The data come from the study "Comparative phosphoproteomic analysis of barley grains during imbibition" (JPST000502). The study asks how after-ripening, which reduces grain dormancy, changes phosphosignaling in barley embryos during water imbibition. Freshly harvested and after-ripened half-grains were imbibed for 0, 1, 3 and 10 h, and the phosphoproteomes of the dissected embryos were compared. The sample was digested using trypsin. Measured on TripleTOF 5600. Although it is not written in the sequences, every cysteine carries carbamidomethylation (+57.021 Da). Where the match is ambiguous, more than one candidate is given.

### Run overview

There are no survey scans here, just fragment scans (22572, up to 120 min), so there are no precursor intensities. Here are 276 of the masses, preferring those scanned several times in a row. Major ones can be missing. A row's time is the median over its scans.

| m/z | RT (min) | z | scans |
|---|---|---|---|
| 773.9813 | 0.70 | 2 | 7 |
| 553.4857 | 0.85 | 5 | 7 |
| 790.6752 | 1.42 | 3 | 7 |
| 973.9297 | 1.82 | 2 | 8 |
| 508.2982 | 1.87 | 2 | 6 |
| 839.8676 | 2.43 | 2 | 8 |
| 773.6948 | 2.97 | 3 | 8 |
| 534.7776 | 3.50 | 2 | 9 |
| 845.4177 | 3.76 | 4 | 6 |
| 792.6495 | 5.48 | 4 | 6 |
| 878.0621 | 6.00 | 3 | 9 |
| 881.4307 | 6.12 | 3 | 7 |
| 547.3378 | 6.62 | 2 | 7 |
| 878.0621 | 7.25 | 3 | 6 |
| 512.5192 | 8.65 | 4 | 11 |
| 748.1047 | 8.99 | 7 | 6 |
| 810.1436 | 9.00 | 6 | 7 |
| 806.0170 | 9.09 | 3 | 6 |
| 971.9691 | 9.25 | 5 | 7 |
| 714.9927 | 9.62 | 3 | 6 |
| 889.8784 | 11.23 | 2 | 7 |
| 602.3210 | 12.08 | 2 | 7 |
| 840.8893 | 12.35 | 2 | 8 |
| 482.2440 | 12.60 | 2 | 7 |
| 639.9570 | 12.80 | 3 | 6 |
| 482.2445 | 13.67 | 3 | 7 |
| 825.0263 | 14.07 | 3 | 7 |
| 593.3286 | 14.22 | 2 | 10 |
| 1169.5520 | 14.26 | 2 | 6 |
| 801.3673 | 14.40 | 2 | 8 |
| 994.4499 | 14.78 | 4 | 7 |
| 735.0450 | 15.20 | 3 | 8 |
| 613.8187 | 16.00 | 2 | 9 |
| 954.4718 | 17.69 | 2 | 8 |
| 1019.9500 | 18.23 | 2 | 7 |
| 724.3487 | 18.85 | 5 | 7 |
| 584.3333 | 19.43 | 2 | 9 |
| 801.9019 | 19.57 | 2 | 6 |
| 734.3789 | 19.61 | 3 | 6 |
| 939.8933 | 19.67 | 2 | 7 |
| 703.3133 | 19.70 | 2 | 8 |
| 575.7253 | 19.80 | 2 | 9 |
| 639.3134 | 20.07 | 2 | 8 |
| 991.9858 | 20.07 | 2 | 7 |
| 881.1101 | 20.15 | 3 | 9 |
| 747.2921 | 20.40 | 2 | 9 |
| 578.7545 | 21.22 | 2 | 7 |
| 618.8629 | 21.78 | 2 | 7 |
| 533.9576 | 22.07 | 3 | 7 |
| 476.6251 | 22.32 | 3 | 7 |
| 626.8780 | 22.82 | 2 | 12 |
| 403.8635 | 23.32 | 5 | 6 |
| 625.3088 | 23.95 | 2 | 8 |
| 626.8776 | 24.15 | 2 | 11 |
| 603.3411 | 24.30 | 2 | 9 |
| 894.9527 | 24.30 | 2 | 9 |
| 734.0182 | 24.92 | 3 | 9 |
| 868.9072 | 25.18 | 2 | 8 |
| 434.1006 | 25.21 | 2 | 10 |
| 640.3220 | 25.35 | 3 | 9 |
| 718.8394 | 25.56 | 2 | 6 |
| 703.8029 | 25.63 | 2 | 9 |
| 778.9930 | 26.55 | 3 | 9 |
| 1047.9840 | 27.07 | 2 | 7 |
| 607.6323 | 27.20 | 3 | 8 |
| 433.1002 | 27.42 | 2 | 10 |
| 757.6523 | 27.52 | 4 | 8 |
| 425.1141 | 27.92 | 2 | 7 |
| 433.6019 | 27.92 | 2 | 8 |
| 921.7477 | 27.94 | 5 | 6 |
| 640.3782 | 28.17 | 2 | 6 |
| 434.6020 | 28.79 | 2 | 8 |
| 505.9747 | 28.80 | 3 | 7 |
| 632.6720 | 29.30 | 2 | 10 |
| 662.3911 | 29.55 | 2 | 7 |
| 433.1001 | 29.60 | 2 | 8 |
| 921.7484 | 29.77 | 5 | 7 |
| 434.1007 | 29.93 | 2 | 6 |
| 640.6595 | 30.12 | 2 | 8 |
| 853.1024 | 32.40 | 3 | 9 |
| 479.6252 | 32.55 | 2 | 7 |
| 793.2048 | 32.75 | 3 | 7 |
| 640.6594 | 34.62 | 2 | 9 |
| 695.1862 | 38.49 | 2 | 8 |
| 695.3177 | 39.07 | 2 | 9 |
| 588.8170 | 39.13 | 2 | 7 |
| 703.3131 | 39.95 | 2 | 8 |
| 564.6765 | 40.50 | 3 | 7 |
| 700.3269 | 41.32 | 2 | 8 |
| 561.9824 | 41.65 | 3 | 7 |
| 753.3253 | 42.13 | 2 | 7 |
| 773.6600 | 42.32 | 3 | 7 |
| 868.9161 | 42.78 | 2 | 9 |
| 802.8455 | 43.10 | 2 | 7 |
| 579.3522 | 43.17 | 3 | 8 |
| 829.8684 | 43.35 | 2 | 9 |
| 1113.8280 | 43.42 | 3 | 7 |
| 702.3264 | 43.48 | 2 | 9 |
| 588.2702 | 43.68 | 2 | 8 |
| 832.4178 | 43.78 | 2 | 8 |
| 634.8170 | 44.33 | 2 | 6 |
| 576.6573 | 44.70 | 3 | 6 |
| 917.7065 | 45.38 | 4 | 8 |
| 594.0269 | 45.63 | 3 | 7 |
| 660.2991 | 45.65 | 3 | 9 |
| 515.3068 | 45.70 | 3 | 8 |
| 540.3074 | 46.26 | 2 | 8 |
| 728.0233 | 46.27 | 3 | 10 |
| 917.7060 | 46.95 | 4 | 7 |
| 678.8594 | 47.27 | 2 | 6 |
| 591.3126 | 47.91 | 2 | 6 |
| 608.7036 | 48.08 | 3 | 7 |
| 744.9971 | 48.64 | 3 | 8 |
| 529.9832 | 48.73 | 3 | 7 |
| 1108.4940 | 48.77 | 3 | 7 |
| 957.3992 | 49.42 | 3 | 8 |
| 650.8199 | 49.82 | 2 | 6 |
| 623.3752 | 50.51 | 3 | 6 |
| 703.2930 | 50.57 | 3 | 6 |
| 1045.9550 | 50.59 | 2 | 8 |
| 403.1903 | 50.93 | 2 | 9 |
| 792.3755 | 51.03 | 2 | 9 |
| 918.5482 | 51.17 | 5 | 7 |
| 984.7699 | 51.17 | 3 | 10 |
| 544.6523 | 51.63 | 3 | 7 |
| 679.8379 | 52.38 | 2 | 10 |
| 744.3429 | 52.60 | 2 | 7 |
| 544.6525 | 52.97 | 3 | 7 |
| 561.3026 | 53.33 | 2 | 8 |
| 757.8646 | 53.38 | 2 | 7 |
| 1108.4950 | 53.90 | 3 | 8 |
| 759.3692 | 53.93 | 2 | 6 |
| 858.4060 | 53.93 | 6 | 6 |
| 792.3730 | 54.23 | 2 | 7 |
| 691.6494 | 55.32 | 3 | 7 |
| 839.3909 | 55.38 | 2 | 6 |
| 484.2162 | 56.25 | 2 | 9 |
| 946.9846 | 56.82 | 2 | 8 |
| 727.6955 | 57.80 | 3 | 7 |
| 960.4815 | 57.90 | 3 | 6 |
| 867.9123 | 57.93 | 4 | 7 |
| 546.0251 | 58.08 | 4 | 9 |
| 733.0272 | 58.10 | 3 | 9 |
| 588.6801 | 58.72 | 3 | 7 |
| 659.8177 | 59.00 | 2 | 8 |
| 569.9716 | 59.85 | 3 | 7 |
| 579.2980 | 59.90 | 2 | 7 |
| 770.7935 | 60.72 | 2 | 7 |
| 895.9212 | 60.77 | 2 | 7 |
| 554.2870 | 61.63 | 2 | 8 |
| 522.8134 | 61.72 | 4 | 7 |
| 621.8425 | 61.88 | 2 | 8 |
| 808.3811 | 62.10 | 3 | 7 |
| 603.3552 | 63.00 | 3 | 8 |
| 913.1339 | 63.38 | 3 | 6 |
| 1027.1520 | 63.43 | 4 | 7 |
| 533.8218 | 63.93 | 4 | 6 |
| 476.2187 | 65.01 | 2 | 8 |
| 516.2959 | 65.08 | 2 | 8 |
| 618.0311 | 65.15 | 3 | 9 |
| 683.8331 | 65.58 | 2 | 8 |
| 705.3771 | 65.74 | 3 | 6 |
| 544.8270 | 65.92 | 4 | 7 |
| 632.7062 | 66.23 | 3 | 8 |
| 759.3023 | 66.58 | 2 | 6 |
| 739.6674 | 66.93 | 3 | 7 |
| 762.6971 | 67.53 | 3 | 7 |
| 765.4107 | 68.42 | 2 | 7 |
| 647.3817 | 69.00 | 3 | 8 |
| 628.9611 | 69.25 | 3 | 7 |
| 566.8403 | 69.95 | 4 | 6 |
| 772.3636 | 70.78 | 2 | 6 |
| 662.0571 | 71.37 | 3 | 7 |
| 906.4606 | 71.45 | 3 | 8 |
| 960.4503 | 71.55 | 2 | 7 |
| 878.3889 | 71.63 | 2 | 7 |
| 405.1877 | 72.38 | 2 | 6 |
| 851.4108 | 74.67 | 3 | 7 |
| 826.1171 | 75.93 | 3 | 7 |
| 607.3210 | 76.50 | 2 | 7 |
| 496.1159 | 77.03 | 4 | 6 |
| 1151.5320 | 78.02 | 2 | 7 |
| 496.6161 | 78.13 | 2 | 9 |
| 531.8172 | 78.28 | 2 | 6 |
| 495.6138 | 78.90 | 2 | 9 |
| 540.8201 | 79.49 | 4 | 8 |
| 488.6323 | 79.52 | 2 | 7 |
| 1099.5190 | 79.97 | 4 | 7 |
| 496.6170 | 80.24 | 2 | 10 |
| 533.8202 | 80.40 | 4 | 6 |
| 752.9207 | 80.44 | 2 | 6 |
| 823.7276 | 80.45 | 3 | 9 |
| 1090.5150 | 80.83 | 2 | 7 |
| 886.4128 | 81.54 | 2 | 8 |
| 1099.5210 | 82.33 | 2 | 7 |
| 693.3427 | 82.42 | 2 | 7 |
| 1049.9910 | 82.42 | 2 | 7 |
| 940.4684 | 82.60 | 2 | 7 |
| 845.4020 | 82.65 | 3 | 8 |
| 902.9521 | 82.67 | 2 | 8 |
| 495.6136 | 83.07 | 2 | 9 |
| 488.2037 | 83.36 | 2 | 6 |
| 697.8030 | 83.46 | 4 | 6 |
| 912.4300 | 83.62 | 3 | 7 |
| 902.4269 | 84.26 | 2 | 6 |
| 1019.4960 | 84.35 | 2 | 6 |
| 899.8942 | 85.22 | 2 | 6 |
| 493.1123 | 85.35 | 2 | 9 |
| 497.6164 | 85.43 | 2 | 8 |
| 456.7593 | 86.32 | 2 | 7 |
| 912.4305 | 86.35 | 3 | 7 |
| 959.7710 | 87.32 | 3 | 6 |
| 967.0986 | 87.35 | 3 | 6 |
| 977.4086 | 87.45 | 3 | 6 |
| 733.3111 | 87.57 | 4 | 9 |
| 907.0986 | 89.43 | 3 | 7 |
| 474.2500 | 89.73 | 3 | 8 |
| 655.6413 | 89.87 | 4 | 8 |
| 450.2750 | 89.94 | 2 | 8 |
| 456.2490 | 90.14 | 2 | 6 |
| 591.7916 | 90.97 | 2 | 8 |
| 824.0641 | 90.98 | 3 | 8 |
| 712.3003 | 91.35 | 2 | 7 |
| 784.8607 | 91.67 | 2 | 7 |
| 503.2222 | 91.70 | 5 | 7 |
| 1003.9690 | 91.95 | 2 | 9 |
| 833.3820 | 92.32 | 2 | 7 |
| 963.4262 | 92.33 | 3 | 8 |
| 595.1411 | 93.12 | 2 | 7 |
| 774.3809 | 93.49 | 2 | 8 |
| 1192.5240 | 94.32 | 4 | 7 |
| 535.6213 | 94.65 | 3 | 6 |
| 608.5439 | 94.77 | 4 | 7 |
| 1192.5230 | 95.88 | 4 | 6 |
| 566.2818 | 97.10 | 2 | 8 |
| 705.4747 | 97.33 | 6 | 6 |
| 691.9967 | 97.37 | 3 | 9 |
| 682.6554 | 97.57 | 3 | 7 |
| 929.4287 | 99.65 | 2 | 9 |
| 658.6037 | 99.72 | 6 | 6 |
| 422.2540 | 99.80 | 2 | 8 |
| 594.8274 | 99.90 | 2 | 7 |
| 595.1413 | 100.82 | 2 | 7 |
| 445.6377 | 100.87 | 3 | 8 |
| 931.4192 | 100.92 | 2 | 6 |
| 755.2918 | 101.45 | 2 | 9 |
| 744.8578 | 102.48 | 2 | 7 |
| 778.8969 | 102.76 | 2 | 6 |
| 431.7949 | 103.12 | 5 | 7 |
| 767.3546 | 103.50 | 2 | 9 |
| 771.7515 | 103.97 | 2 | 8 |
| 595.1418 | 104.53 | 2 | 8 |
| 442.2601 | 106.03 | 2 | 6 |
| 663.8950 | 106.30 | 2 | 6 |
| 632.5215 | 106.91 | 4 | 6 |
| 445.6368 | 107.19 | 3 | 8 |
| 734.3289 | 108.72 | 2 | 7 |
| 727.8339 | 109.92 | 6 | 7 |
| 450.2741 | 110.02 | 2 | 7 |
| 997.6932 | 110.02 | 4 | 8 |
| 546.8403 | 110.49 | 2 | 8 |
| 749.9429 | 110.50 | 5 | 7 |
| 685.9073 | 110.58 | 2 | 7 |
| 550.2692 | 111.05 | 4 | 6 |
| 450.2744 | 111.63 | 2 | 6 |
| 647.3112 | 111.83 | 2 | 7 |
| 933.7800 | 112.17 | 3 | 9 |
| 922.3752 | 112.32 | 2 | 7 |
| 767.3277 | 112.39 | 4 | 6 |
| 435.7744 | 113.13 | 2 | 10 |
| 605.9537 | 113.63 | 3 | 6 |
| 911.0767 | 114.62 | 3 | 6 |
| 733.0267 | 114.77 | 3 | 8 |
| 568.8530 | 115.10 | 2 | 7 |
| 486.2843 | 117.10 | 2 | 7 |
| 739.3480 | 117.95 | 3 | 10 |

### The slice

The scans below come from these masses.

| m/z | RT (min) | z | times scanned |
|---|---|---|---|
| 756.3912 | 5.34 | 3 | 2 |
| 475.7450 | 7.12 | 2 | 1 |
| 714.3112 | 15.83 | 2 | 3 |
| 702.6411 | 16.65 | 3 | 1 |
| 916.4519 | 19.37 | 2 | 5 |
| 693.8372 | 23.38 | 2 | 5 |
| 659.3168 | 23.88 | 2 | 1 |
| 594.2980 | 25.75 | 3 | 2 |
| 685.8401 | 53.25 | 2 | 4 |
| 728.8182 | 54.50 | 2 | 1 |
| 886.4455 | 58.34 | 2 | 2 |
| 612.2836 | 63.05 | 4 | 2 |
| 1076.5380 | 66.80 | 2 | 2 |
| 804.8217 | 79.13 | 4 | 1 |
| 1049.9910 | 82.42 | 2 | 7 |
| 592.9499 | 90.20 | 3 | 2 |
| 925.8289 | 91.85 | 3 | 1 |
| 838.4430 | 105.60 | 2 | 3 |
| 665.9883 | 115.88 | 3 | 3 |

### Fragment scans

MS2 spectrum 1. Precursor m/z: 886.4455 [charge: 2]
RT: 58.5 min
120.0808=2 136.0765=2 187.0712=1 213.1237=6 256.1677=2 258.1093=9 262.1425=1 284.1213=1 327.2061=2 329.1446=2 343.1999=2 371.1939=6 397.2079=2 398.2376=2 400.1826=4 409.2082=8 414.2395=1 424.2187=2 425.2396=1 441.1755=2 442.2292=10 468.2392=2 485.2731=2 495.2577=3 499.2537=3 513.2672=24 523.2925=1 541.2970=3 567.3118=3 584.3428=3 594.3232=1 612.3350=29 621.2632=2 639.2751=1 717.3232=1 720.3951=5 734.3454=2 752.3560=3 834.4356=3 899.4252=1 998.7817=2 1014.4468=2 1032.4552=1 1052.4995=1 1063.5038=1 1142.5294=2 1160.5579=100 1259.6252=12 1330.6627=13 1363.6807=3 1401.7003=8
Marked peaks: {"imm F": 120.0808, "b2": 187.0712, "int. AAL": 256.1677, "b3": 258.1093, "y2": 262.1425, "a4": 343.1999, "b4": 371.1939, "y3": 409.2082, "b5-H2O": 424.2187, "int. PNDN": 441.1755, "b5": 442.2292, "a6": 485.2731, "b6-H2O": 495.2577, "b6": 513.2672, "a7": 584.3428, "b7-H2O": 594.3232, "b7": 612.3350, "int. PNDNPT": 639.2751, "y6": 720.3951, "y7": 834.4356, "b11": 1052.4995, "y9": 1063.5038, "y10": 1160.5579, "y11": 1259.6252, "y12": 1330.6627, "b14": 1363.6807, "y13": 1401.7003}
Interpretation: DAALAAVPNDNPTIFDK [very high, 99%]

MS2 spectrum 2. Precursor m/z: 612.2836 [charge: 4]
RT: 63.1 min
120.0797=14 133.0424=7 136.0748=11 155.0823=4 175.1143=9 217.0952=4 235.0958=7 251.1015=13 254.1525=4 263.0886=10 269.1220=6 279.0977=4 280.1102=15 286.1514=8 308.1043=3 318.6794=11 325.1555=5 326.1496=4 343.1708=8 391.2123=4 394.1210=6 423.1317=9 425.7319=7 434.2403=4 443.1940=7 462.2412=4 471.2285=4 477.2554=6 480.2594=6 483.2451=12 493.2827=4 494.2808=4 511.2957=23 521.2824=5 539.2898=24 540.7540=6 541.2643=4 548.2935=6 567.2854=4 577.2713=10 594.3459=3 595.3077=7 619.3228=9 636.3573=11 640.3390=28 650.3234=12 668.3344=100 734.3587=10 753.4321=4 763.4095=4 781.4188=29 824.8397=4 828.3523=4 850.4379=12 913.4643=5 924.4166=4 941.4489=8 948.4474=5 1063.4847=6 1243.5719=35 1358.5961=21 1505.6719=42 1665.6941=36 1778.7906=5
Marked peaks: {"imm F": 120.0797, "imm C(cam)": 133.0424, "imm Y": 136.0748, "int. GP": 155.0823, "int. DY-CO": 251.1015, "b2-NH3": 269.1220, "int. DY": 279.0977, "int. CF-CO": 280.1102, "b2": 286.1514, "int. CF": 308.1043, "y5++": 318.6794, "b3-H2O": 325.1555, "b3-NH3": 326.1496, "b3": 343.1708, "b7++": 391.2123, "int. DYD": 394.1210, "int. CFD": 423.1317, "y7++": 425.7319, "b8++": 471.2285, "y3-NH3": 477.2554, "y8++": 483.2451, "y3": 494.2808, "a5": 511.2957, "b5-H2O": 521.2824, "b5": 539.2898, "y9++": 540.7540, "y4-NH3": 548.2935, "y5-NH3": 619.3228, "y5": 636.3573, "a6": 640.3390, "b6-H2O": 650.3234, "b6": 668.3344, "y6-NH3": 734.3587, "b7-H2O": 763.4095, "b7": 781.4188, "y13-NH3++": 824.8397, "y7": 850.4379, "b8-NH3": 924.4166, "b8": 941.4489, "y8-NH3": 948.4474, "y9-NH3": 1063.4847, "y10": 1243.5719, "y11": 1358.5961, "y12": 1505.6719, "y13": 1665.6941, "y14": 1778.7906}
Interpretation: ERGPVEICFDYDDVDAAYRR [very high, 99%]

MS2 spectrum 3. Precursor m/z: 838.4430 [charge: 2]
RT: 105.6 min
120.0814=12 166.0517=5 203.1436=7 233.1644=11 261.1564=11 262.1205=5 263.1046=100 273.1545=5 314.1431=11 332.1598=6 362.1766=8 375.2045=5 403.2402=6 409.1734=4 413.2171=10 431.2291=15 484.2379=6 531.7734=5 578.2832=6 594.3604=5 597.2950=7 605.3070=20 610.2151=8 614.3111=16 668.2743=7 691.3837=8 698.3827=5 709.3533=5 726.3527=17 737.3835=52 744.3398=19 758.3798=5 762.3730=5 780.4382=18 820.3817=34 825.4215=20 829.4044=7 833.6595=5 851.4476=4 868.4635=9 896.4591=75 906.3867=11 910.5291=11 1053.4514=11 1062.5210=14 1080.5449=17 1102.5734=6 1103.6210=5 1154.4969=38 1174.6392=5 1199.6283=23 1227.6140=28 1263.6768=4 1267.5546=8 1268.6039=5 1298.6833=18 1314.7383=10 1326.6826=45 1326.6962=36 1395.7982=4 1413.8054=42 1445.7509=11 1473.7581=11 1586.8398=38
Marked peaks: {"imm F": 120.0814, "int. PSF": 332.1598, "b8++": 413.2171, "int. PSFV": 431.2291, "int. PSEVA": 484.2379, "b11-H2O++": 531.7734, "b12-H2O++": 605.3070, "b12++": 614.3111, "int. PSFVFL": 691.3837, "b7": 726.3527, "b14++": 737.3835, "y7": 780.4382, "b8": 825.4215, "a9": 868.4635, "b9": 896.4591, "b11-H2O": 1062.5210, "b11": 1080.5449, "b12": 1227.6140, "y12": 1263.6768, "a13": 1298.6833, "b13": 1326.6826, "a14": 1445.7509, "b14": 1473.7581, "b15": 1586.8398}
Interpretation: RAGQPSEVAPSFVFLA [very high, 99%]

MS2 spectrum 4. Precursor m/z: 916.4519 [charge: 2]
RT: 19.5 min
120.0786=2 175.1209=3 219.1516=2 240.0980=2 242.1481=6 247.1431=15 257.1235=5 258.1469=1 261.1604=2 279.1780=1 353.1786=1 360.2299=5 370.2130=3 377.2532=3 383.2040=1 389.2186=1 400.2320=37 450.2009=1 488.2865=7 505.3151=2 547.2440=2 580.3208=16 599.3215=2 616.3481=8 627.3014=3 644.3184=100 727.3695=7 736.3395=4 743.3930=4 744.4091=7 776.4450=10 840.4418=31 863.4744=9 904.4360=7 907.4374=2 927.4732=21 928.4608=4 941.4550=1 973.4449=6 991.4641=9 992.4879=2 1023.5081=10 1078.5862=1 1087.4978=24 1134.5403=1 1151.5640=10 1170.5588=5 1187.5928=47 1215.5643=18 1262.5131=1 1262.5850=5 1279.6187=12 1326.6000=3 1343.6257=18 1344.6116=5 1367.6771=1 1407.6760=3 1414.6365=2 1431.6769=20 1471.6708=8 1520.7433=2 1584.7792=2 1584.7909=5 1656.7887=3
Marked peaks: {"imm F": 120.0786, "y1": 175.1209, "a2": 219.1516, "int. LQ": 242.1481, "b2": 247.1431, "int. QQ": 257.1235, "int. FL": 261.1604, "b3": 360.2299, "y3-NH3": 383.2040, "int. FLQ": 389.2186, "y3": 400.2320, "b4": 488.2865, "y5-CH4SO": 580.3208, "b5-NH3": 599.3215, "b5": 616.3481, "y5-NH3": 627.3014, "y5": 644.3184, "b6-NH3": 727.3695, "y12++": 736.3395, "y6": 743.3930, "b6": 744.4091, "y7-CH4SO": 776.4450, "y7": 840.4418, "y8-CH4SO": 863.4744, "b7": 904.4360, "precursor-NH3++": 907.4374, "y8": 927.4732, "b8-H2O": 973.4449, "b8": 991.4641, "y9-CH4SO": 1023.5081, "y9": 1087.4978, "y10-CH4SO": 1151.5640, "b10-NH3": 1170.5588, "b10": 1187.5928, "y10": 1215.5643, "y11-CH4SO": 1279.6187, "y11-NH3": 1326.6000, "y11": 1343.6257, "b12-CH4SO": 1367.6771, "y12-CH4SO": 1407.6760, "b12-NH3": 1414.6365, "b12": 1431.6769, "y12": 1471.6708, "y13": 1584.7792, "b14": 1656.7887}
Interpretation: VFLQQQCSPVPM(ox)PQR via the M+1 peak [high, 90%]

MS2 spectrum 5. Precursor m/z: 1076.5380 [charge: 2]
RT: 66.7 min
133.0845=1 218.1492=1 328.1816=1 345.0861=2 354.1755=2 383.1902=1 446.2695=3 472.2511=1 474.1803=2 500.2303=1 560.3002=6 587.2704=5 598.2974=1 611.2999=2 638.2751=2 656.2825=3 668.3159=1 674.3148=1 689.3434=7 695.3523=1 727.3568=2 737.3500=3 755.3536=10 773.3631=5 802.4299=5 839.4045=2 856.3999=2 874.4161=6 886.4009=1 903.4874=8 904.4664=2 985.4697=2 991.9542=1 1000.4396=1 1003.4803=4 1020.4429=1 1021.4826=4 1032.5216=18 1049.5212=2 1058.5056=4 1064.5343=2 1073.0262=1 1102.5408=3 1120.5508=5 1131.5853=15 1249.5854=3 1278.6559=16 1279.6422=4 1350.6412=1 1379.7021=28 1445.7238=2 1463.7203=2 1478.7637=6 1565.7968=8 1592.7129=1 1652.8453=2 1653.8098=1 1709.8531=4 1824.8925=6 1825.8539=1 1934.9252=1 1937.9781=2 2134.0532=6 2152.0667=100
Marked peaks: {"y2": 218.1492, "b3": 328.1816, "y4": 446.2695, "b5": 500.2303, "y5": 560.3002, "b6": 587.2704, "b7-H2O": 656.2825, "y6": 689.3434, "b8-H2O": 755.3536, "b8": 773.3631, "y7": 802.4299, "b9-H2O": 856.3999, "b9": 874.4161, "y8": 903.4874, "b10-H2O": 1003.4803, "b10": 1021.4826, "y9": 1032.5216, "b11-H2O": 1102.5408, "b11": 1120.5508, "y10": 1131.5853, "b12": 1249.5854, "y11": 1278.6559, "b13": 1350.6412, "y12": 1379.7021, "b14-H2O": 1445.7238, "b14": 1463.7203, "y13": 1478.7637, "y14": 1565.7968, "y15": 1652.8453, "y16": 1709.8531, "y17": 1824.8925, "b18": 1934.9252, "y18": 1937.9781, "precursor": 2152.0667}
Interpretation: DVLDGSSVTFVETLENDLAK [very high, 99%]

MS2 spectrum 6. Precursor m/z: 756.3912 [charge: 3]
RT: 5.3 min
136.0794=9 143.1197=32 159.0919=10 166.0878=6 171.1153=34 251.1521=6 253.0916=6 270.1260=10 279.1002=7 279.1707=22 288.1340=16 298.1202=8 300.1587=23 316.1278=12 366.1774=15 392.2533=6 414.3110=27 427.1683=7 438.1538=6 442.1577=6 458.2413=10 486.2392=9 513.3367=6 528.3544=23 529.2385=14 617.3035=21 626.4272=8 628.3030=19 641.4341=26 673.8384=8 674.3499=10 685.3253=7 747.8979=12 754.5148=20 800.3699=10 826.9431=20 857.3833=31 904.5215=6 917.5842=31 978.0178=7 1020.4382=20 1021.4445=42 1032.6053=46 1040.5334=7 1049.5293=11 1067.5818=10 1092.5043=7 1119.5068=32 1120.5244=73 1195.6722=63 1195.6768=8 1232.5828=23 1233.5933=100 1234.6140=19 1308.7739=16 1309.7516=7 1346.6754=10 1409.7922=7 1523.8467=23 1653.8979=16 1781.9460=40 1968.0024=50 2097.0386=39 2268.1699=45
Marked peaks: {"a2": 143.1197, "imm W": 159.0919, "b2": 171.1153, "int. YD": 279.1002, "int. EW-CO": 288.1340, "int. EW-H2O": 298.1202, "b3": 300.1587, "int. EW": 316.1278, "y3": 414.3110, "int. YDY": 442.1577, "a4": 458.2413, "b4": 486.2392, "y4": 528.3544, "y5": 641.4341, "y6": 754.5148, "y13++": 826.9431, "y7": 917.5842, "y8": 1032.6053, "y16-NH3++": 1040.5334, "y9": 1195.6722, "y10": 1308.7739, "y11": 1409.7922, "y12": 1523.8467, "y14": 1781.9460, "y15": 1968.0024, "y16": 2097.0386}
Interpretation: AVEWEENTLYDYLLNPK(me3)K [moderate, 80%] or AVEWEENTLYDYLLNPKK(me3) [very low, 5%]
Same sequence; the site is what is uncertain.

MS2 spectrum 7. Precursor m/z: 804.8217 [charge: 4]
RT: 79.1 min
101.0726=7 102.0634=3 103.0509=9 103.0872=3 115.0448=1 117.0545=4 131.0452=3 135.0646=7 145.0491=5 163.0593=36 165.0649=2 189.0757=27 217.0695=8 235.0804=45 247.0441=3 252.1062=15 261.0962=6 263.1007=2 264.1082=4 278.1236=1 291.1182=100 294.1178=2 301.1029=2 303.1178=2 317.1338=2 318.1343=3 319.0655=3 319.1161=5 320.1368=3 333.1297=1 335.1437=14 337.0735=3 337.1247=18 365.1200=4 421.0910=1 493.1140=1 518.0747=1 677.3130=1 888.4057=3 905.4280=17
Marked peaks: no ion series assigned
Interpretation: no confident match

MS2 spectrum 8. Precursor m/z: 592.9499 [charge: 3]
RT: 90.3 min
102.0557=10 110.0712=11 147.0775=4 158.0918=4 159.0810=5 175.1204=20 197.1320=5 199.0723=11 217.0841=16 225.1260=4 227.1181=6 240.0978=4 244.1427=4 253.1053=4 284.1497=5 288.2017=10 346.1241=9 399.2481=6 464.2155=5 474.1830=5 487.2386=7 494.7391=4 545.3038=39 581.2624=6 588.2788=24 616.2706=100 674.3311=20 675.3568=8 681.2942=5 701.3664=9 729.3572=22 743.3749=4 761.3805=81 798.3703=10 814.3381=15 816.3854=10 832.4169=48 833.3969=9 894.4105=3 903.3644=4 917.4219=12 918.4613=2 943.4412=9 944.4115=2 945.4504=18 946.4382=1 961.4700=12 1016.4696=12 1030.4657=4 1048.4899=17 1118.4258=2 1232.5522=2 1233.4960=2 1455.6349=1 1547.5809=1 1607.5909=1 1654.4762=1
Marked peaks: {"imm E": 102.0557, "y1-NH3": 158.0918, "y1": 175.1204, "int. SE-H2O": 199.0723, "int. SE": 217.0841, "b2-NH3": 227.1181, "b2": 244.1427, "y2": 288.2017, "int. SEE": 346.1241, "b9-H2O++": 464.2155, "int. SEEQ": 474.1830, "y4": 545.3038, "a6": 588.2788, "b6": 616.2706, "y12++": 674.3311, "b13++": 681.2942, "b7": 729.3572, "y6-H2O": 743.3749, "y6": 761.3805, "b8-H2O": 798.3703, "b8": 816.3854, "y7": 832.4169, "y8-H2O": 943.4412, "y8": 961.4700, "b10": 1016.4696, "y9-H2O": 1030.4657, "y9": 1048.4899, "b12": 1232.5522}
Interpretation: SRGEGEISEASEEQIR [very high, 99%]

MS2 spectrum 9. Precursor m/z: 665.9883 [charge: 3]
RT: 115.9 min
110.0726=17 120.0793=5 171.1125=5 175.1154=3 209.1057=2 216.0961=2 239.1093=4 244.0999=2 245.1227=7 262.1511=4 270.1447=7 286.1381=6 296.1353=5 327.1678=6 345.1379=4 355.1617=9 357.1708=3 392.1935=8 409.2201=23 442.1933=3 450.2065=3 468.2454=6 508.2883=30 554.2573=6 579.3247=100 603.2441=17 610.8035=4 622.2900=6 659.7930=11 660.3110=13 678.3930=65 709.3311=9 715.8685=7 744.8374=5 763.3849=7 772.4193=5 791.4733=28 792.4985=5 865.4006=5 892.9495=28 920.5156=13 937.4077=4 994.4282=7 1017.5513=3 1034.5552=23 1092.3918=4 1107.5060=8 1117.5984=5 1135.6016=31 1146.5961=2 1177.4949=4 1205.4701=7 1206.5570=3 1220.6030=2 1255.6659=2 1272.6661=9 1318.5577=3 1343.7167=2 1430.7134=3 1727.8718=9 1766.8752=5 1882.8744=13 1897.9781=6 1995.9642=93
Marked peaks: {"imm H": 110.0726, "imm F": 120.0793, "b2": 171.1125, "int. TN": 216.0961, "y2-NH3": 245.1227, "y2": 262.1511, "b3": 286.1381, "int. SAH": 296.1353, "int. TNE": 345.1379, "b4-H3PO4": 355.1617, "y3-NH3": 392.1935, "y3": 409.2201, "b5-H3PO4": 468.2454, "y4": 508.2883, "b11-H3PO4++": 554.2573, "y5": 579.3247, "b11++": 603.2441, "b12-H3PO4++": 610.8035, "b12++": 659.7930, "precursor-NH3+++": 660.3110, "y6": 678.3930, "b13++": 709.3311, "y13++": 715.8685, "b14++": 744.8374, "b8-H3PO4": 763.3849, "y14++": 772.4193, "y7": 791.4733, "y17-H3PO4++": 892.9495, "y8": 920.5156, "y9-NH3": 1017.5513, "y9": 1034.5552, "b11-H3PO4": 1107.5060, "y10-H2O": 1117.5984, "y10": 1135.6016, "b11": 1205.4701, "b12-H3PO4": 1220.6030, "y11-NH3": 1255.6659, "y11": 1272.6661, "b12": 1318.5577, "y12": 1343.7167, "y13": 1430.7134, "y16-H3PO4": 1727.8718, "y17": 1882.8744}
Interpretation: IGDS(ph)LSAHTNELVAVFSR [very high, 99%]

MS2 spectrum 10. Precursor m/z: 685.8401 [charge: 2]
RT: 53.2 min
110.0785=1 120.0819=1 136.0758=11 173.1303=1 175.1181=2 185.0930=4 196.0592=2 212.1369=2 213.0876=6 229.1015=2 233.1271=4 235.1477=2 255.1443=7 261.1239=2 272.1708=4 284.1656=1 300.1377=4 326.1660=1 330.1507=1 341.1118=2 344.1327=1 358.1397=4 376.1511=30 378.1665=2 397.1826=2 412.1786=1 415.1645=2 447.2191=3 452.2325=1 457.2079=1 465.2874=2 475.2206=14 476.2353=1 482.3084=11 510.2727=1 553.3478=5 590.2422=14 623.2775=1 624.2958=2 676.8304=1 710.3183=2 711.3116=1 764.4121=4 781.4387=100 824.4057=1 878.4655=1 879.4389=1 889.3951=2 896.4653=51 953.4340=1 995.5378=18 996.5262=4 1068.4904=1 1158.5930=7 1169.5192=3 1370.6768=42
Marked peaks: {"imm Y": 136.0758, "y1": 175.1181, "a2": 185.0930, "b2": 213.0876, "int. PM": 229.1015, "int. PY-CO": 233.1271, "y2-NH3": 255.1443, "int. PY": 261.1239, "y2": 272.1708, "int. PMA": 300.1377, "b3-H2O": 358.1397, "b3": 376.1511, "int. YVD": 378.1665, "int. DPMA": 415.1645, "b4-H2O": 457.2079, "y4-NH3": 465.2874, "b4": 475.2206, "y4": 482.3084, "int. PMAPL": 510.2727, "y5": 553.3478, "b5": 590.2422, "precursor-H2O++": 676.8304, "y7-NH3": 764.4121, "y7": 781.4387, "y8-H2O": 878.4655, "y8-NH3": 879.4389, "y8": 896.4653, "y9": 995.5378, "y10": 1158.5930, "precursor": 1370.6768}
Interpretation: DPYVDPMAPLPR [very high, 99%]

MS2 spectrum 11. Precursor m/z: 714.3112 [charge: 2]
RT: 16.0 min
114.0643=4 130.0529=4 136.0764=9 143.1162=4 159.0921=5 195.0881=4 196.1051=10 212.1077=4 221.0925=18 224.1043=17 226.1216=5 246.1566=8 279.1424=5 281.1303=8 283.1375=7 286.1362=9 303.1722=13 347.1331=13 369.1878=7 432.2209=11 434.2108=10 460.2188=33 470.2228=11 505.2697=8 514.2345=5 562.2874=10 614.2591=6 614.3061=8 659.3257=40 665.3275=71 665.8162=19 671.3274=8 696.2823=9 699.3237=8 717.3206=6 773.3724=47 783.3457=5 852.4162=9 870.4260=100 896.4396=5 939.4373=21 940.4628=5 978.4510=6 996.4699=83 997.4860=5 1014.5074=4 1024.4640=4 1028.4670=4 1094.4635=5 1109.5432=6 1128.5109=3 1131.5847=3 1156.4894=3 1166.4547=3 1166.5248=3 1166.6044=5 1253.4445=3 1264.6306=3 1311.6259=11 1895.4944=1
Marked peaks: {"imm Y": 136.0764, "b2": 221.0925, "y2": 246.1566, "y3": 303.1722, "y4": 434.2108, "b5-H3PO4": 460.2188, "y11-H3PO4++": 470.2228, "y6": 562.2874, "y7": 659.3257, "precursor-H3PO4++": 665.3275, "b8-H3PO4": 671.3274, "y8-NH3": 699.3237, "y9": 773.3724, "y10": 870.4260, "b11-H3PO4": 896.4396, "y11-H3PO4": 939.4373, "y12-H3PO4": 996.4699, "y12": 1094.4635, "y13-H3PO4": 1109.5432}
Interpretation: YGLGS(ph)PGGPGAMGAR [very high, 99%]

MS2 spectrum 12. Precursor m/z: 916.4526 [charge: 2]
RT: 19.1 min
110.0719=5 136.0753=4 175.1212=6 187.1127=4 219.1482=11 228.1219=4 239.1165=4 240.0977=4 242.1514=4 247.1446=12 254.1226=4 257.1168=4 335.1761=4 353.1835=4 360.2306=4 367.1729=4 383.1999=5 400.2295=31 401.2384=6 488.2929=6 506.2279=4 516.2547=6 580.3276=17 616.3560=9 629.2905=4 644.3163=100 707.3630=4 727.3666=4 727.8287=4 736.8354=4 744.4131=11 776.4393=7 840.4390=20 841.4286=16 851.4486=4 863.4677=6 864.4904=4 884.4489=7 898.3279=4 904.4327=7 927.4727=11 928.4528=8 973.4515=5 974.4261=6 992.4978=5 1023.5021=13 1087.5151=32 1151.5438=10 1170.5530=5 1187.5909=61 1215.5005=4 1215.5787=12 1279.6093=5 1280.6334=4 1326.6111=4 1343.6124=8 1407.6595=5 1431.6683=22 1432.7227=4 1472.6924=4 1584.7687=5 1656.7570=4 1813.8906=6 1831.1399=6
Marked peaks: {"y1": 175.1212, "a2": 219.1482, "int. LQ": 242.1514, "b2": 247.1446, "b3": 360.2306, "y3-NH3": 383.1999, "y3": 400.2295, "b4": 488.2929, "b5": 616.3560, "y5": 644.3163, "b6-NH3": 727.3666, "y12-NH3++": 727.8287, "b6": 744.4131, "y7-CH4SO": 776.4393, "y7": 840.4390, "b7": 904.4327, "y8": 927.4727, "b8-H2O": 973.4515, "b8-NH3": 974.4261, "y9-CH4SO": 1023.5021, "y9": 1087.5151, "b10-NH3": 1170.5530, "b10": 1187.5909, "y10": 1215.5787, "y11-NH3": 1326.6111, "y11": 1343.6124, "b12": 1431.6683, "y13": 1584.7687, "b14": 1656.7570}
Interpretation: VFLQQQCSPVPM(ox)PQR via the M+1 peak [high, 90%]

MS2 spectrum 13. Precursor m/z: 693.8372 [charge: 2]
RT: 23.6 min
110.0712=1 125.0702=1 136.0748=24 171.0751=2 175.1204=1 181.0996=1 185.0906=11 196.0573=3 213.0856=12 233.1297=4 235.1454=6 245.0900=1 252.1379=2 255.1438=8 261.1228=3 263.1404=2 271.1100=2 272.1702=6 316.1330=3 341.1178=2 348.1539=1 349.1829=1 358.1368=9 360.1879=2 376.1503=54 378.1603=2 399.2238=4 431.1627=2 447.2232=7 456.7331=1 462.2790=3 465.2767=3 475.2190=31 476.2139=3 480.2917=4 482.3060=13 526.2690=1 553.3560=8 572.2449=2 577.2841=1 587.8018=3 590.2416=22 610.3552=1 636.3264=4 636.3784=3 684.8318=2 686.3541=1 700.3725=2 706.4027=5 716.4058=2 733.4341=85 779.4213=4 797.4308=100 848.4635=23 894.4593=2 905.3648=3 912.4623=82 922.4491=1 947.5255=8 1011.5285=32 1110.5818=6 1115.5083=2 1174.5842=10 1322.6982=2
Against scan 10, the neutral mass is about 15.99 Da heavier. Shared peaks include that scan's b2, b3, b4, b5, y1, y2, y4 and y5. Moved by the same mass: that scan's y7 to 797.4308, y8 to 912.4623, y9 to 1011.5285, y10 to 1174.5842.
Marked peaks: {"imm Y": 136.0748, "y1": 175.1204, "a2": 185.0906, "b2": 213.0856, "int. PY-CO": 233.1297, "int. YV-CO": 235.1454, "y2-NH3": 255.1438, "int. PY": 261.1228, "int. YV": 263.1404, "y2": 272.1702, "int. PM(ox)A": 316.1330, "a3": 348.1539, "b3-H2O": 358.1368, "b3": 376.1503, "y7++": 399.2238, "int. DPM(ox)A": 431.1627, "a4": 447.2232, "y8++": 456.7331, "y4-NH3": 465.2767, "b4": 475.2190, "y4": 482.3060, "int. PM(ox)APL": 526.2690, "y5": 553.3560, "b5-H2O": 572.2449, "y10++": 587.8018, "b5": 590.2416, "y11++": 636.3264, "y6-CH4SO": 636.3784, "precursor-H2O++": 684.8318, "y6": 700.3725, "y7-CH4SO": 733.4341, "y7": 797.4308, "y8-CH4SO": 848.4635, "y8-H2O": 894.4593, "b8": 905.3648, "y8": 912.4623, "y9-CH4SO": 947.5255, "y9": 1011.5285, "b10": 1115.5083, "y10": 1174.5842}
Interpretation: DPYVDPM(ox)APLPR [very high, 99%]

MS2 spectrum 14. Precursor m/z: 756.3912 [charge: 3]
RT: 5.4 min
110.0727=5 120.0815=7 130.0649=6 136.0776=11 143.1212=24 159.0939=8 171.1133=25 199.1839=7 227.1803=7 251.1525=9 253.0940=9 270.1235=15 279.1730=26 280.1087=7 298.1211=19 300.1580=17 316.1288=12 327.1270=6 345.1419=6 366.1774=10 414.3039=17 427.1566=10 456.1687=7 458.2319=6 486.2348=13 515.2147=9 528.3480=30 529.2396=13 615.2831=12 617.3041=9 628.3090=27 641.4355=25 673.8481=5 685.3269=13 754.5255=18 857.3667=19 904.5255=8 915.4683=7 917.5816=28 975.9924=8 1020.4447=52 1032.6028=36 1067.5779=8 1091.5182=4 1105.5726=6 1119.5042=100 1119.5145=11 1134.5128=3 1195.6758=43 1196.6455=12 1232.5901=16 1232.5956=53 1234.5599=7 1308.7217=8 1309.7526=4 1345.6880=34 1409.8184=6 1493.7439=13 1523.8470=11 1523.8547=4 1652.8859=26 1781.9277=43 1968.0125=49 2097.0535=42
Marked peaks: {"imm Y": 136.0776, "imm W": 159.0939, "b2": 171.1133, "int. EW-H2O": 298.1211, "b3": 300.1580, "int. EW": 316.1288, "int. ENT-H2O": 327.1270, "int. ENT": 345.1419, "y3": 414.3039, "b4": 486.2348, "y4": 528.3480, "b5": 615.2831, "y5": 641.4355, "y6": 754.5255, "y7": 917.5816, "y15-NH3++": 975.9924, "y8": 1032.6028, "y9": 1195.6758, "y11": 1409.8184, "y12": 1523.8470, "y13": 1652.8859, "y14": 1781.9277, "y15": 1968.0125, "y16": 2097.0535}
Interpretation: AVEWEENTLYDYLLNPK(me3)K [moderate, 80%] or AVEWEENTLYDYLLNPKK(me3) [very low, 5%]
Same sequence; the site is what is uncertain.

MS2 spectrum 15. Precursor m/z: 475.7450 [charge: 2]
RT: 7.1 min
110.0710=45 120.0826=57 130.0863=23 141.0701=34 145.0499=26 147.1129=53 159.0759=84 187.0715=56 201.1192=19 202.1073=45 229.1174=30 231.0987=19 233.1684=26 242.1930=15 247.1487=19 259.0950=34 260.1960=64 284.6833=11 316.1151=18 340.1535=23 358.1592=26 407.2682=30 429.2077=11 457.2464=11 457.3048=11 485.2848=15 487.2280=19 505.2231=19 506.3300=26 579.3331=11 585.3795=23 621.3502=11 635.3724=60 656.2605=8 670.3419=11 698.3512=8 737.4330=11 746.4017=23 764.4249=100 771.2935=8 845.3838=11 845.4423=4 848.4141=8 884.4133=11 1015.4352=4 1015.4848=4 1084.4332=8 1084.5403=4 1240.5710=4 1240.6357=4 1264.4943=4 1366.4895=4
Marked peaks: {"imm F": 120.0826, "y1-NH3": 130.0863, "y1": 147.1129, "a2": 159.0759, "b2": 187.0715, "int. EV": 229.1174, "int. EE-CO": 231.0987, "int. EE": 259.0950, "y2": 260.1960, "b3": 316.1151, "int. EEV-H2O": 340.1535, "int. EEV": 358.1592, "y3": 407.2682, "y4": 506.3300, "y5": 635.3724, "y6-H2O": 746.4017, "y6": 764.4249}
Interpretation: DAEEVFIK [very high, 99%]

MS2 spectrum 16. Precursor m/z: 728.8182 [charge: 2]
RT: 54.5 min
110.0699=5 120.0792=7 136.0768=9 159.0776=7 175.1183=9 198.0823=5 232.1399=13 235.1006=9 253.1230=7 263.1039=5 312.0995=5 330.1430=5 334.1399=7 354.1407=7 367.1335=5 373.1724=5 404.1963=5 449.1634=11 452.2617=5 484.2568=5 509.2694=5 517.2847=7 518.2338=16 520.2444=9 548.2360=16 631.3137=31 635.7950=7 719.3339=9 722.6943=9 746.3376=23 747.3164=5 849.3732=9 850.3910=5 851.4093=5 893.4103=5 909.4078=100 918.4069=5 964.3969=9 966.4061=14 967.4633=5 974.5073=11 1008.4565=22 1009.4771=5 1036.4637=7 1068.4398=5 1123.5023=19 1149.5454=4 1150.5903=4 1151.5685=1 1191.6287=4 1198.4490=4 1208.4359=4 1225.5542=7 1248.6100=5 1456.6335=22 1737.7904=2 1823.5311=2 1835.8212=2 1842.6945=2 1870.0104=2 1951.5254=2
Marked peaks: {"imm F": 120.0792, "imm Y": 136.0768, "a2": 159.0776, "y1": 175.1183, "y2": 232.1399, "int. FD": 263.1039, "y3-NH3": 330.1430, "b3": 334.1399, "y4": 404.1963, "b4": 449.1634, "y5": 518.2338, "a5": 520.2444, "b5": 548.2360, "y6": 631.3137, "y11++": 635.7950, "y7": 746.3376, "y8": 909.4078, "y9": 1008.4565, "y10": 1123.5023, "precursor": 1456.6335}
Interpretation: DAFDVYDINGDGR [very high, 99%]

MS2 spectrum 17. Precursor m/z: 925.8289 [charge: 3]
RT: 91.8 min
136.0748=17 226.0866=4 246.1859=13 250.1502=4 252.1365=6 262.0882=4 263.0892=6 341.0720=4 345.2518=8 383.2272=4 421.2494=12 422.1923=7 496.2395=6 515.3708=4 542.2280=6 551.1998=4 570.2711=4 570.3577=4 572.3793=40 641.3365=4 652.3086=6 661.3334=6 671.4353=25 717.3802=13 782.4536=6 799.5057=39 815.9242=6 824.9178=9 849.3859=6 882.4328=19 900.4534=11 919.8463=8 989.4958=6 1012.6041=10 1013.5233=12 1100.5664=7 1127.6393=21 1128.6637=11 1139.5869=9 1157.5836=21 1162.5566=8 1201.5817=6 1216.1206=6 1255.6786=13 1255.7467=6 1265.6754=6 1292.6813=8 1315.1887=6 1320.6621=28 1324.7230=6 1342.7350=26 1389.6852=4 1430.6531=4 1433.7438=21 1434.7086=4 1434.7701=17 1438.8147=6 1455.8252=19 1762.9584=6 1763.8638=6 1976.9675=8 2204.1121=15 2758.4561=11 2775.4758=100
Marked peaks: {"imm Y": 136.0748, "y2": 246.1859, "y3": 345.2518, "b4": 421.2494, "y6": 572.3793, "b6": 641.3365, "y7": 671.4353, "b14++": 717.3802, "y8": 799.5057, "b16-H2O++": 815.9242, "b16++": 824.9178, "b17++": 882.4328, "b9": 900.4534, "y10": 1012.6041, "b10": 1013.5233, "b11": 1100.5664, "y11": 1127.6393, "b12-H2O": 1139.5869, "b12": 1157.5836, "b24++": 1216.1206, "y12": 1255.6786, "b25++": 1265.6754, "b26++": 1315.1887, "b13": 1320.6621, "y13-H2O": 1324.7230, "y13": 1342.7350, "b14": 1433.7438, "y14-NH3": 1438.8147, "y14": 1455.8252, "y17": 1762.9584, "b17": 1763.8638, "b19": 1976.9675, "b21": 2204.1121, "precursor": 2775.4758}
Interpretation: VALHYGTGTISGYISQDNVQVGGLVVK [very high, 99%]

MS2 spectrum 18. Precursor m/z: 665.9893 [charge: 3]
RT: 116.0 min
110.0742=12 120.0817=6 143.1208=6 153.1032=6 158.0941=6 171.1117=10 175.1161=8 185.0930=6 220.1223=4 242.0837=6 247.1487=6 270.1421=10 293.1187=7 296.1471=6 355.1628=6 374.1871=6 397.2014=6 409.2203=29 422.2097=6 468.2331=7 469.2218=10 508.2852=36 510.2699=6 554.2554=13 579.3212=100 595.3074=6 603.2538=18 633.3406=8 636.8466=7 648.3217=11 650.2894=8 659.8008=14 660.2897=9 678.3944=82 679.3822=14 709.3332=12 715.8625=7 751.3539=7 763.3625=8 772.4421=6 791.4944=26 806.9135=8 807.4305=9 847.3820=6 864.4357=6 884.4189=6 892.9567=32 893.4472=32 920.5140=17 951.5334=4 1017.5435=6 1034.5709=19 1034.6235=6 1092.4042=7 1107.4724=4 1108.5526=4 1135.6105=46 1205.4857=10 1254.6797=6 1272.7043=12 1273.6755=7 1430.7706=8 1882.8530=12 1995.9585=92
The same precursor as scan 9 and at about the same time. Shared peaks include scan 9's y4, y5, y6, y8, y9, y10, y13++ and y17.
Marked peaks: {"imm H": 110.0742, "imm F": 120.0817, "b2-H2O": 153.1032, "y1-NH3": 158.0941, "b2": 171.1117, "y1": 175.1161, "b4-H3PO4": 355.1628, "y3": 409.2203, "y4": 508.2852, "b11-H3PO4++": 554.2554, "y5": 579.3212, "b11++": 603.2538, "precursor-H3PO4+++": 633.3406, "y11++": 636.8466, "y6": 678.3944, "b13++": 709.3332, "y13++": 715.8625, "b8-H3PO4": 763.3625, "y15-H3PO4++": 806.9135, "b9-H3PO4": 864.4357, "y17-H3PO4++": 892.9567, "y8": 920.5140, "y9-NH3": 1017.5435, "y9": 1034.5709, "y10": 1135.6105, "b11": 1205.4857, "y11-H2O": 1254.6797, "y17": 1882.8530, "precursor": 1995.9585}
Interpretation: IGDS(ph)LSAHTNELVAVFSR [high, 90%] or IGDSLS(ph)AHTNELVAVFSR [very low, 10%]
Same sequence; the site is what is uncertain.

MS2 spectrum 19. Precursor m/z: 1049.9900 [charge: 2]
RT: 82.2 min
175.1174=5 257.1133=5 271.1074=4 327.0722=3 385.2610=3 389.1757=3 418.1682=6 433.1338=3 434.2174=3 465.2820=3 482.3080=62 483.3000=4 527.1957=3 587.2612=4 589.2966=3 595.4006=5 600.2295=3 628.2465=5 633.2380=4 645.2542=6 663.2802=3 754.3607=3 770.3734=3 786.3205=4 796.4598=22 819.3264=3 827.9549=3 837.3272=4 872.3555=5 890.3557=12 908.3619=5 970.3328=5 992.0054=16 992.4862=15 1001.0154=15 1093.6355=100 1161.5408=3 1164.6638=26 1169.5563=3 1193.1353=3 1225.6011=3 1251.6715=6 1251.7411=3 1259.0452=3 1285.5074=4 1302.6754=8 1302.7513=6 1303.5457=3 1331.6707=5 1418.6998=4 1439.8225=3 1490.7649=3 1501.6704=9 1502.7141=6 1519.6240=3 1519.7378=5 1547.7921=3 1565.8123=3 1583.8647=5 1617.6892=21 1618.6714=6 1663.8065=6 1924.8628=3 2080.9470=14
Marked peaks: {"y1": 175.1174, "b3-H2O": 271.1074, "y3": 385.2610, "b4-H2O": 418.1682, "y4-NH3": 465.2820, "y4": 482.3080, "y5": 595.4006, "b7-H2O": 663.2802, "y7": 796.4598, "b9-H3PO4": 837.3272, "b10-H3PO4": 908.3619, "precursor-H3PO4++": 1001.0154, "y10": 1093.6355, "y11": 1164.6638, "b13-H2O": 1285.5074, "b13": 1303.5457, "y12": 1331.6707, "y13": 1418.6998, "y14-NH3": 1502.7141, "y14": 1519.7378, "y16-H3PO4": 1565.8123, "b16": 1617.6892, "y16": 1663.8065, "b19": 1924.8628}
Interpretation: NSSFGSTSS(ph)APSLSNLPPIR [high, 95%]

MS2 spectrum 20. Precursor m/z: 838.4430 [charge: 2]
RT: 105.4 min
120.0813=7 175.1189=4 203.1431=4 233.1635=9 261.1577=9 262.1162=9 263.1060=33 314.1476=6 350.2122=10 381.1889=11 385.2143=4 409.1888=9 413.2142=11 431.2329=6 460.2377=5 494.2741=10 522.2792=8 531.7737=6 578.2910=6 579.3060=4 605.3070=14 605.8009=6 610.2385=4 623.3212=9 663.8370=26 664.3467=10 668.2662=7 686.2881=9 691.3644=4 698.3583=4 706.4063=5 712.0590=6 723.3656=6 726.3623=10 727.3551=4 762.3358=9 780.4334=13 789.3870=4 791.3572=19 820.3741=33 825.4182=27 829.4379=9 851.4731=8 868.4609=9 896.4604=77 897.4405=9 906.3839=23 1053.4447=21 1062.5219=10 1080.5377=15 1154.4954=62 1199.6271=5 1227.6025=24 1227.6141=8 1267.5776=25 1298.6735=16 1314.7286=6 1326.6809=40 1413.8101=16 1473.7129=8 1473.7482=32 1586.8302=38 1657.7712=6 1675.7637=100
The same precursor as scan 3 and at about the same time. Recurring here: that scan's b8++, b9, b11, b12, b13, b14, b15 and y7.
Marked peaks: {"imm F": 120.0813, "y3": 350.2122, "b8++": 413.2142, "b11-H2O++": 531.7737, "b6-H2O": 579.3060, "b12-H2O++": 605.3070, "b12-NH3++": 605.8009, "b13++": 663.8370, "a7": 698.3583, "b7": 726.3623, "y7": 780.4334, "b8": 825.4182, "precursor-H2O++": 829.4379, "y8": 851.4731, "a9": 868.4609, "b9": 896.4604, "b11-H2O": 1062.5219, "b11": 1080.5377, "b12": 1227.6141, "b13": 1326.6809, "b14": 1473.7482, "b15": 1586.8302}
Interpretation: RAGQPSEVAPSFVFLA [very high, 99%]

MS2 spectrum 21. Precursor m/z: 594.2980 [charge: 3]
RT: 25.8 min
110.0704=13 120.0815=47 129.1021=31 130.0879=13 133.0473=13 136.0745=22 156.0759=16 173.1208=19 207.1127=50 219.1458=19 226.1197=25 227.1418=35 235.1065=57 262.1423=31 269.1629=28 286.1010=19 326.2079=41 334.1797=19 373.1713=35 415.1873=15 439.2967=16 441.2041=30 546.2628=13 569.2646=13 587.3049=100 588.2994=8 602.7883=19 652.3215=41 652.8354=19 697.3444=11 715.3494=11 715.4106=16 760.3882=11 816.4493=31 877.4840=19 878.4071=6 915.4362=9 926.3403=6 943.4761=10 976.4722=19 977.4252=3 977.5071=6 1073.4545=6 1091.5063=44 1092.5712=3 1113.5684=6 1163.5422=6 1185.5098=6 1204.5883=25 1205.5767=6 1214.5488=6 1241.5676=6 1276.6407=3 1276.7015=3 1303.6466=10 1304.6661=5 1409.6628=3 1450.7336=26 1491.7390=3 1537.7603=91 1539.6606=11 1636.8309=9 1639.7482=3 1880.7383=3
Marked peaks: {"imm F": 120.0815, "y1-H2O": 129.1021, "y1-NH3": 130.0879, "int. SF-CO": 207.1127, "b3-H2O": 226.1197, "int. SF": 235.1065, "y2": 262.1423, "int. VSF": 334.1797, "y3-H2O": 373.1713, "y9++": 546.2628, "y5": 587.3049, "precursor-H2O+++": 588.2994, "y10++": 602.7883, "y11++": 652.3215, "y6": 715.4106, "b14++": 760.3882, "y7": 816.4493, "y8": 976.4722, "y9": 1091.5063, "y10": 1204.5883, "y11": 1303.6466, "y12": 1450.7336, "y13": 1537.7603, "y14": 1636.8309}
Interpretation: GSVSFVIDCTKPVEDK [very high, 99%]

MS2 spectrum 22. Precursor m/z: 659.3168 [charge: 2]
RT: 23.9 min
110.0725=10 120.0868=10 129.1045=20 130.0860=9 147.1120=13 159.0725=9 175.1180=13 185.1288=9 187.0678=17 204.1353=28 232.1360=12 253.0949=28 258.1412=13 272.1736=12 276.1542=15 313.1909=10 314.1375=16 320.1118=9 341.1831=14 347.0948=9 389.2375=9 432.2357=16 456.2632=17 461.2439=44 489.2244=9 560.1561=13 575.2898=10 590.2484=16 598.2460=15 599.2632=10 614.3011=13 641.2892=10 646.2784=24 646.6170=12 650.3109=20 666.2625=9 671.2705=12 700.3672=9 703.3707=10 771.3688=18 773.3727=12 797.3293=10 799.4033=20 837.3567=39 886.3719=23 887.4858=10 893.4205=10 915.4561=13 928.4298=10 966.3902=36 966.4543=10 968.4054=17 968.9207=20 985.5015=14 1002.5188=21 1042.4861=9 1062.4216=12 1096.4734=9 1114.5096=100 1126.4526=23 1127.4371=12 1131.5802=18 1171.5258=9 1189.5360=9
Marked peaks: {"y1-NH3": 130.0860, "y1": 147.1120, "b2": 187.0678, "y2": 204.1353, "precursor-H2O++": 650.3109, "y6": 703.3707, "b7": 771.3688, "y8": 887.4858, "y9-NH3": 985.5015, "y9": 1002.5188, "b10-H2O": 1096.4734, "b10": 1114.5096, "y10": 1131.5802, "b11": 1171.5258}
Interpretation: DAEDALRDLDGK [very high, 98%]

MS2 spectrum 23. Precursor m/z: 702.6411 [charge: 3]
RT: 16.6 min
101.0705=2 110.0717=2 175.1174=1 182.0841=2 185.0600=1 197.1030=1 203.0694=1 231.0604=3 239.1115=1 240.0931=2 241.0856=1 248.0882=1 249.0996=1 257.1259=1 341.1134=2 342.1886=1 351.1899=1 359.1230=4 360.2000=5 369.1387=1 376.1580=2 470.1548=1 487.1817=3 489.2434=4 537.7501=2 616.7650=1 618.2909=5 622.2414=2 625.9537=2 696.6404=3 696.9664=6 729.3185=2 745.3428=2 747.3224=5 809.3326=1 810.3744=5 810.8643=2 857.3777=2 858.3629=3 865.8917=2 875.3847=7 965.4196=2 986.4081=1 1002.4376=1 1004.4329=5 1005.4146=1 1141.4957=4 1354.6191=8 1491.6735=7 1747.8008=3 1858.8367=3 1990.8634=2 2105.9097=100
Marked peaks: {"imm Q": 101.0705, "imm H": 110.0717, "y1": 175.1174, "a2": 203.0694, "b2": 231.0604, "int. QQ": 257.1259, "b3-H2O": 341.1134, "y3-H2O": 342.1886, "int. HGR": 351.1899, "b3": 359.1230, "y3": 360.2000, "b4-NH3": 470.1548, "b4": 487.1817, "y4": 489.2434, "y5": 618.2909, "y15+++": 625.9537, "precursor-H2O+++": 696.6404, "precursor-NH3+++": 696.9664, "y6-H2O": 729.3185, "y6": 747.3224, "b7": 809.3326, "y13++": 810.3744, "y7-H2O": 857.3777, "y7-NH3": 858.3629, "y14-NH3++": 865.8917, "y7": 875.3847, "b8": 965.4196, "y8-H2O": 986.4081, "y8": 1004.4329, "y9": 1141.4957, "y11": 1354.6191, "y12": 1491.6735, "y14": 1747.8008, "y15-NH3": 1858.8367, "y16": 1990.8634, "precursor": 2105.9097}
Interpretation: DDQQQHGRHEQEEEQGR [high, 90%]

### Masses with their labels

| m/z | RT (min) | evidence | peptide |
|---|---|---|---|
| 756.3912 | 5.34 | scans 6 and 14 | AVEWEENTLYDYLLNPK(me3)K (site uncertain) |
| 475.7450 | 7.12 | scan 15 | DAEEVFIK |
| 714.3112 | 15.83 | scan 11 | YGLGS(ph)PGGPGAMGAR |
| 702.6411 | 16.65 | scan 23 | DDQQQHGRHEQEEEQGR |
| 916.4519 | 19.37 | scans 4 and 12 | VFLQQQCSPVPM(ox)PQR via the M+1 peak |
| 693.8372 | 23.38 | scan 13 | DPYVDPM(ox)APLPR |
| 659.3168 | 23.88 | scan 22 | DAEDALRDLDGK |
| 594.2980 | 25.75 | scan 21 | GSVSFVIDCTKPVEDK |
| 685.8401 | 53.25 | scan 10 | DPYVDPMAPLPR |
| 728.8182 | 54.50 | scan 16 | DAFDVYDINGDGR |
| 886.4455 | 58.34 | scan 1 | DAALAAVPNDNPTIFDK |
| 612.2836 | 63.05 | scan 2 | ERGPVEICFDYDDVDAAYRR |
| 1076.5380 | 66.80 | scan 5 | DVLDGSSVTFVETLENDLAK |
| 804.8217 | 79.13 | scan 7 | no label |
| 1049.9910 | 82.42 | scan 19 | NSSFGSTSS(ph)APSLSNLPPIR |
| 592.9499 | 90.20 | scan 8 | SRGEGEISEASEEQIR |
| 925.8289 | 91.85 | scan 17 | VALHYGTGTISGYISQDNVQVGGLVVK |
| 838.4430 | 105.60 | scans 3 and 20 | RAGQPSEVAPSFVFLA |
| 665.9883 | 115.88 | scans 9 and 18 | IGDS(ph)LSAHTNELVAVFSR |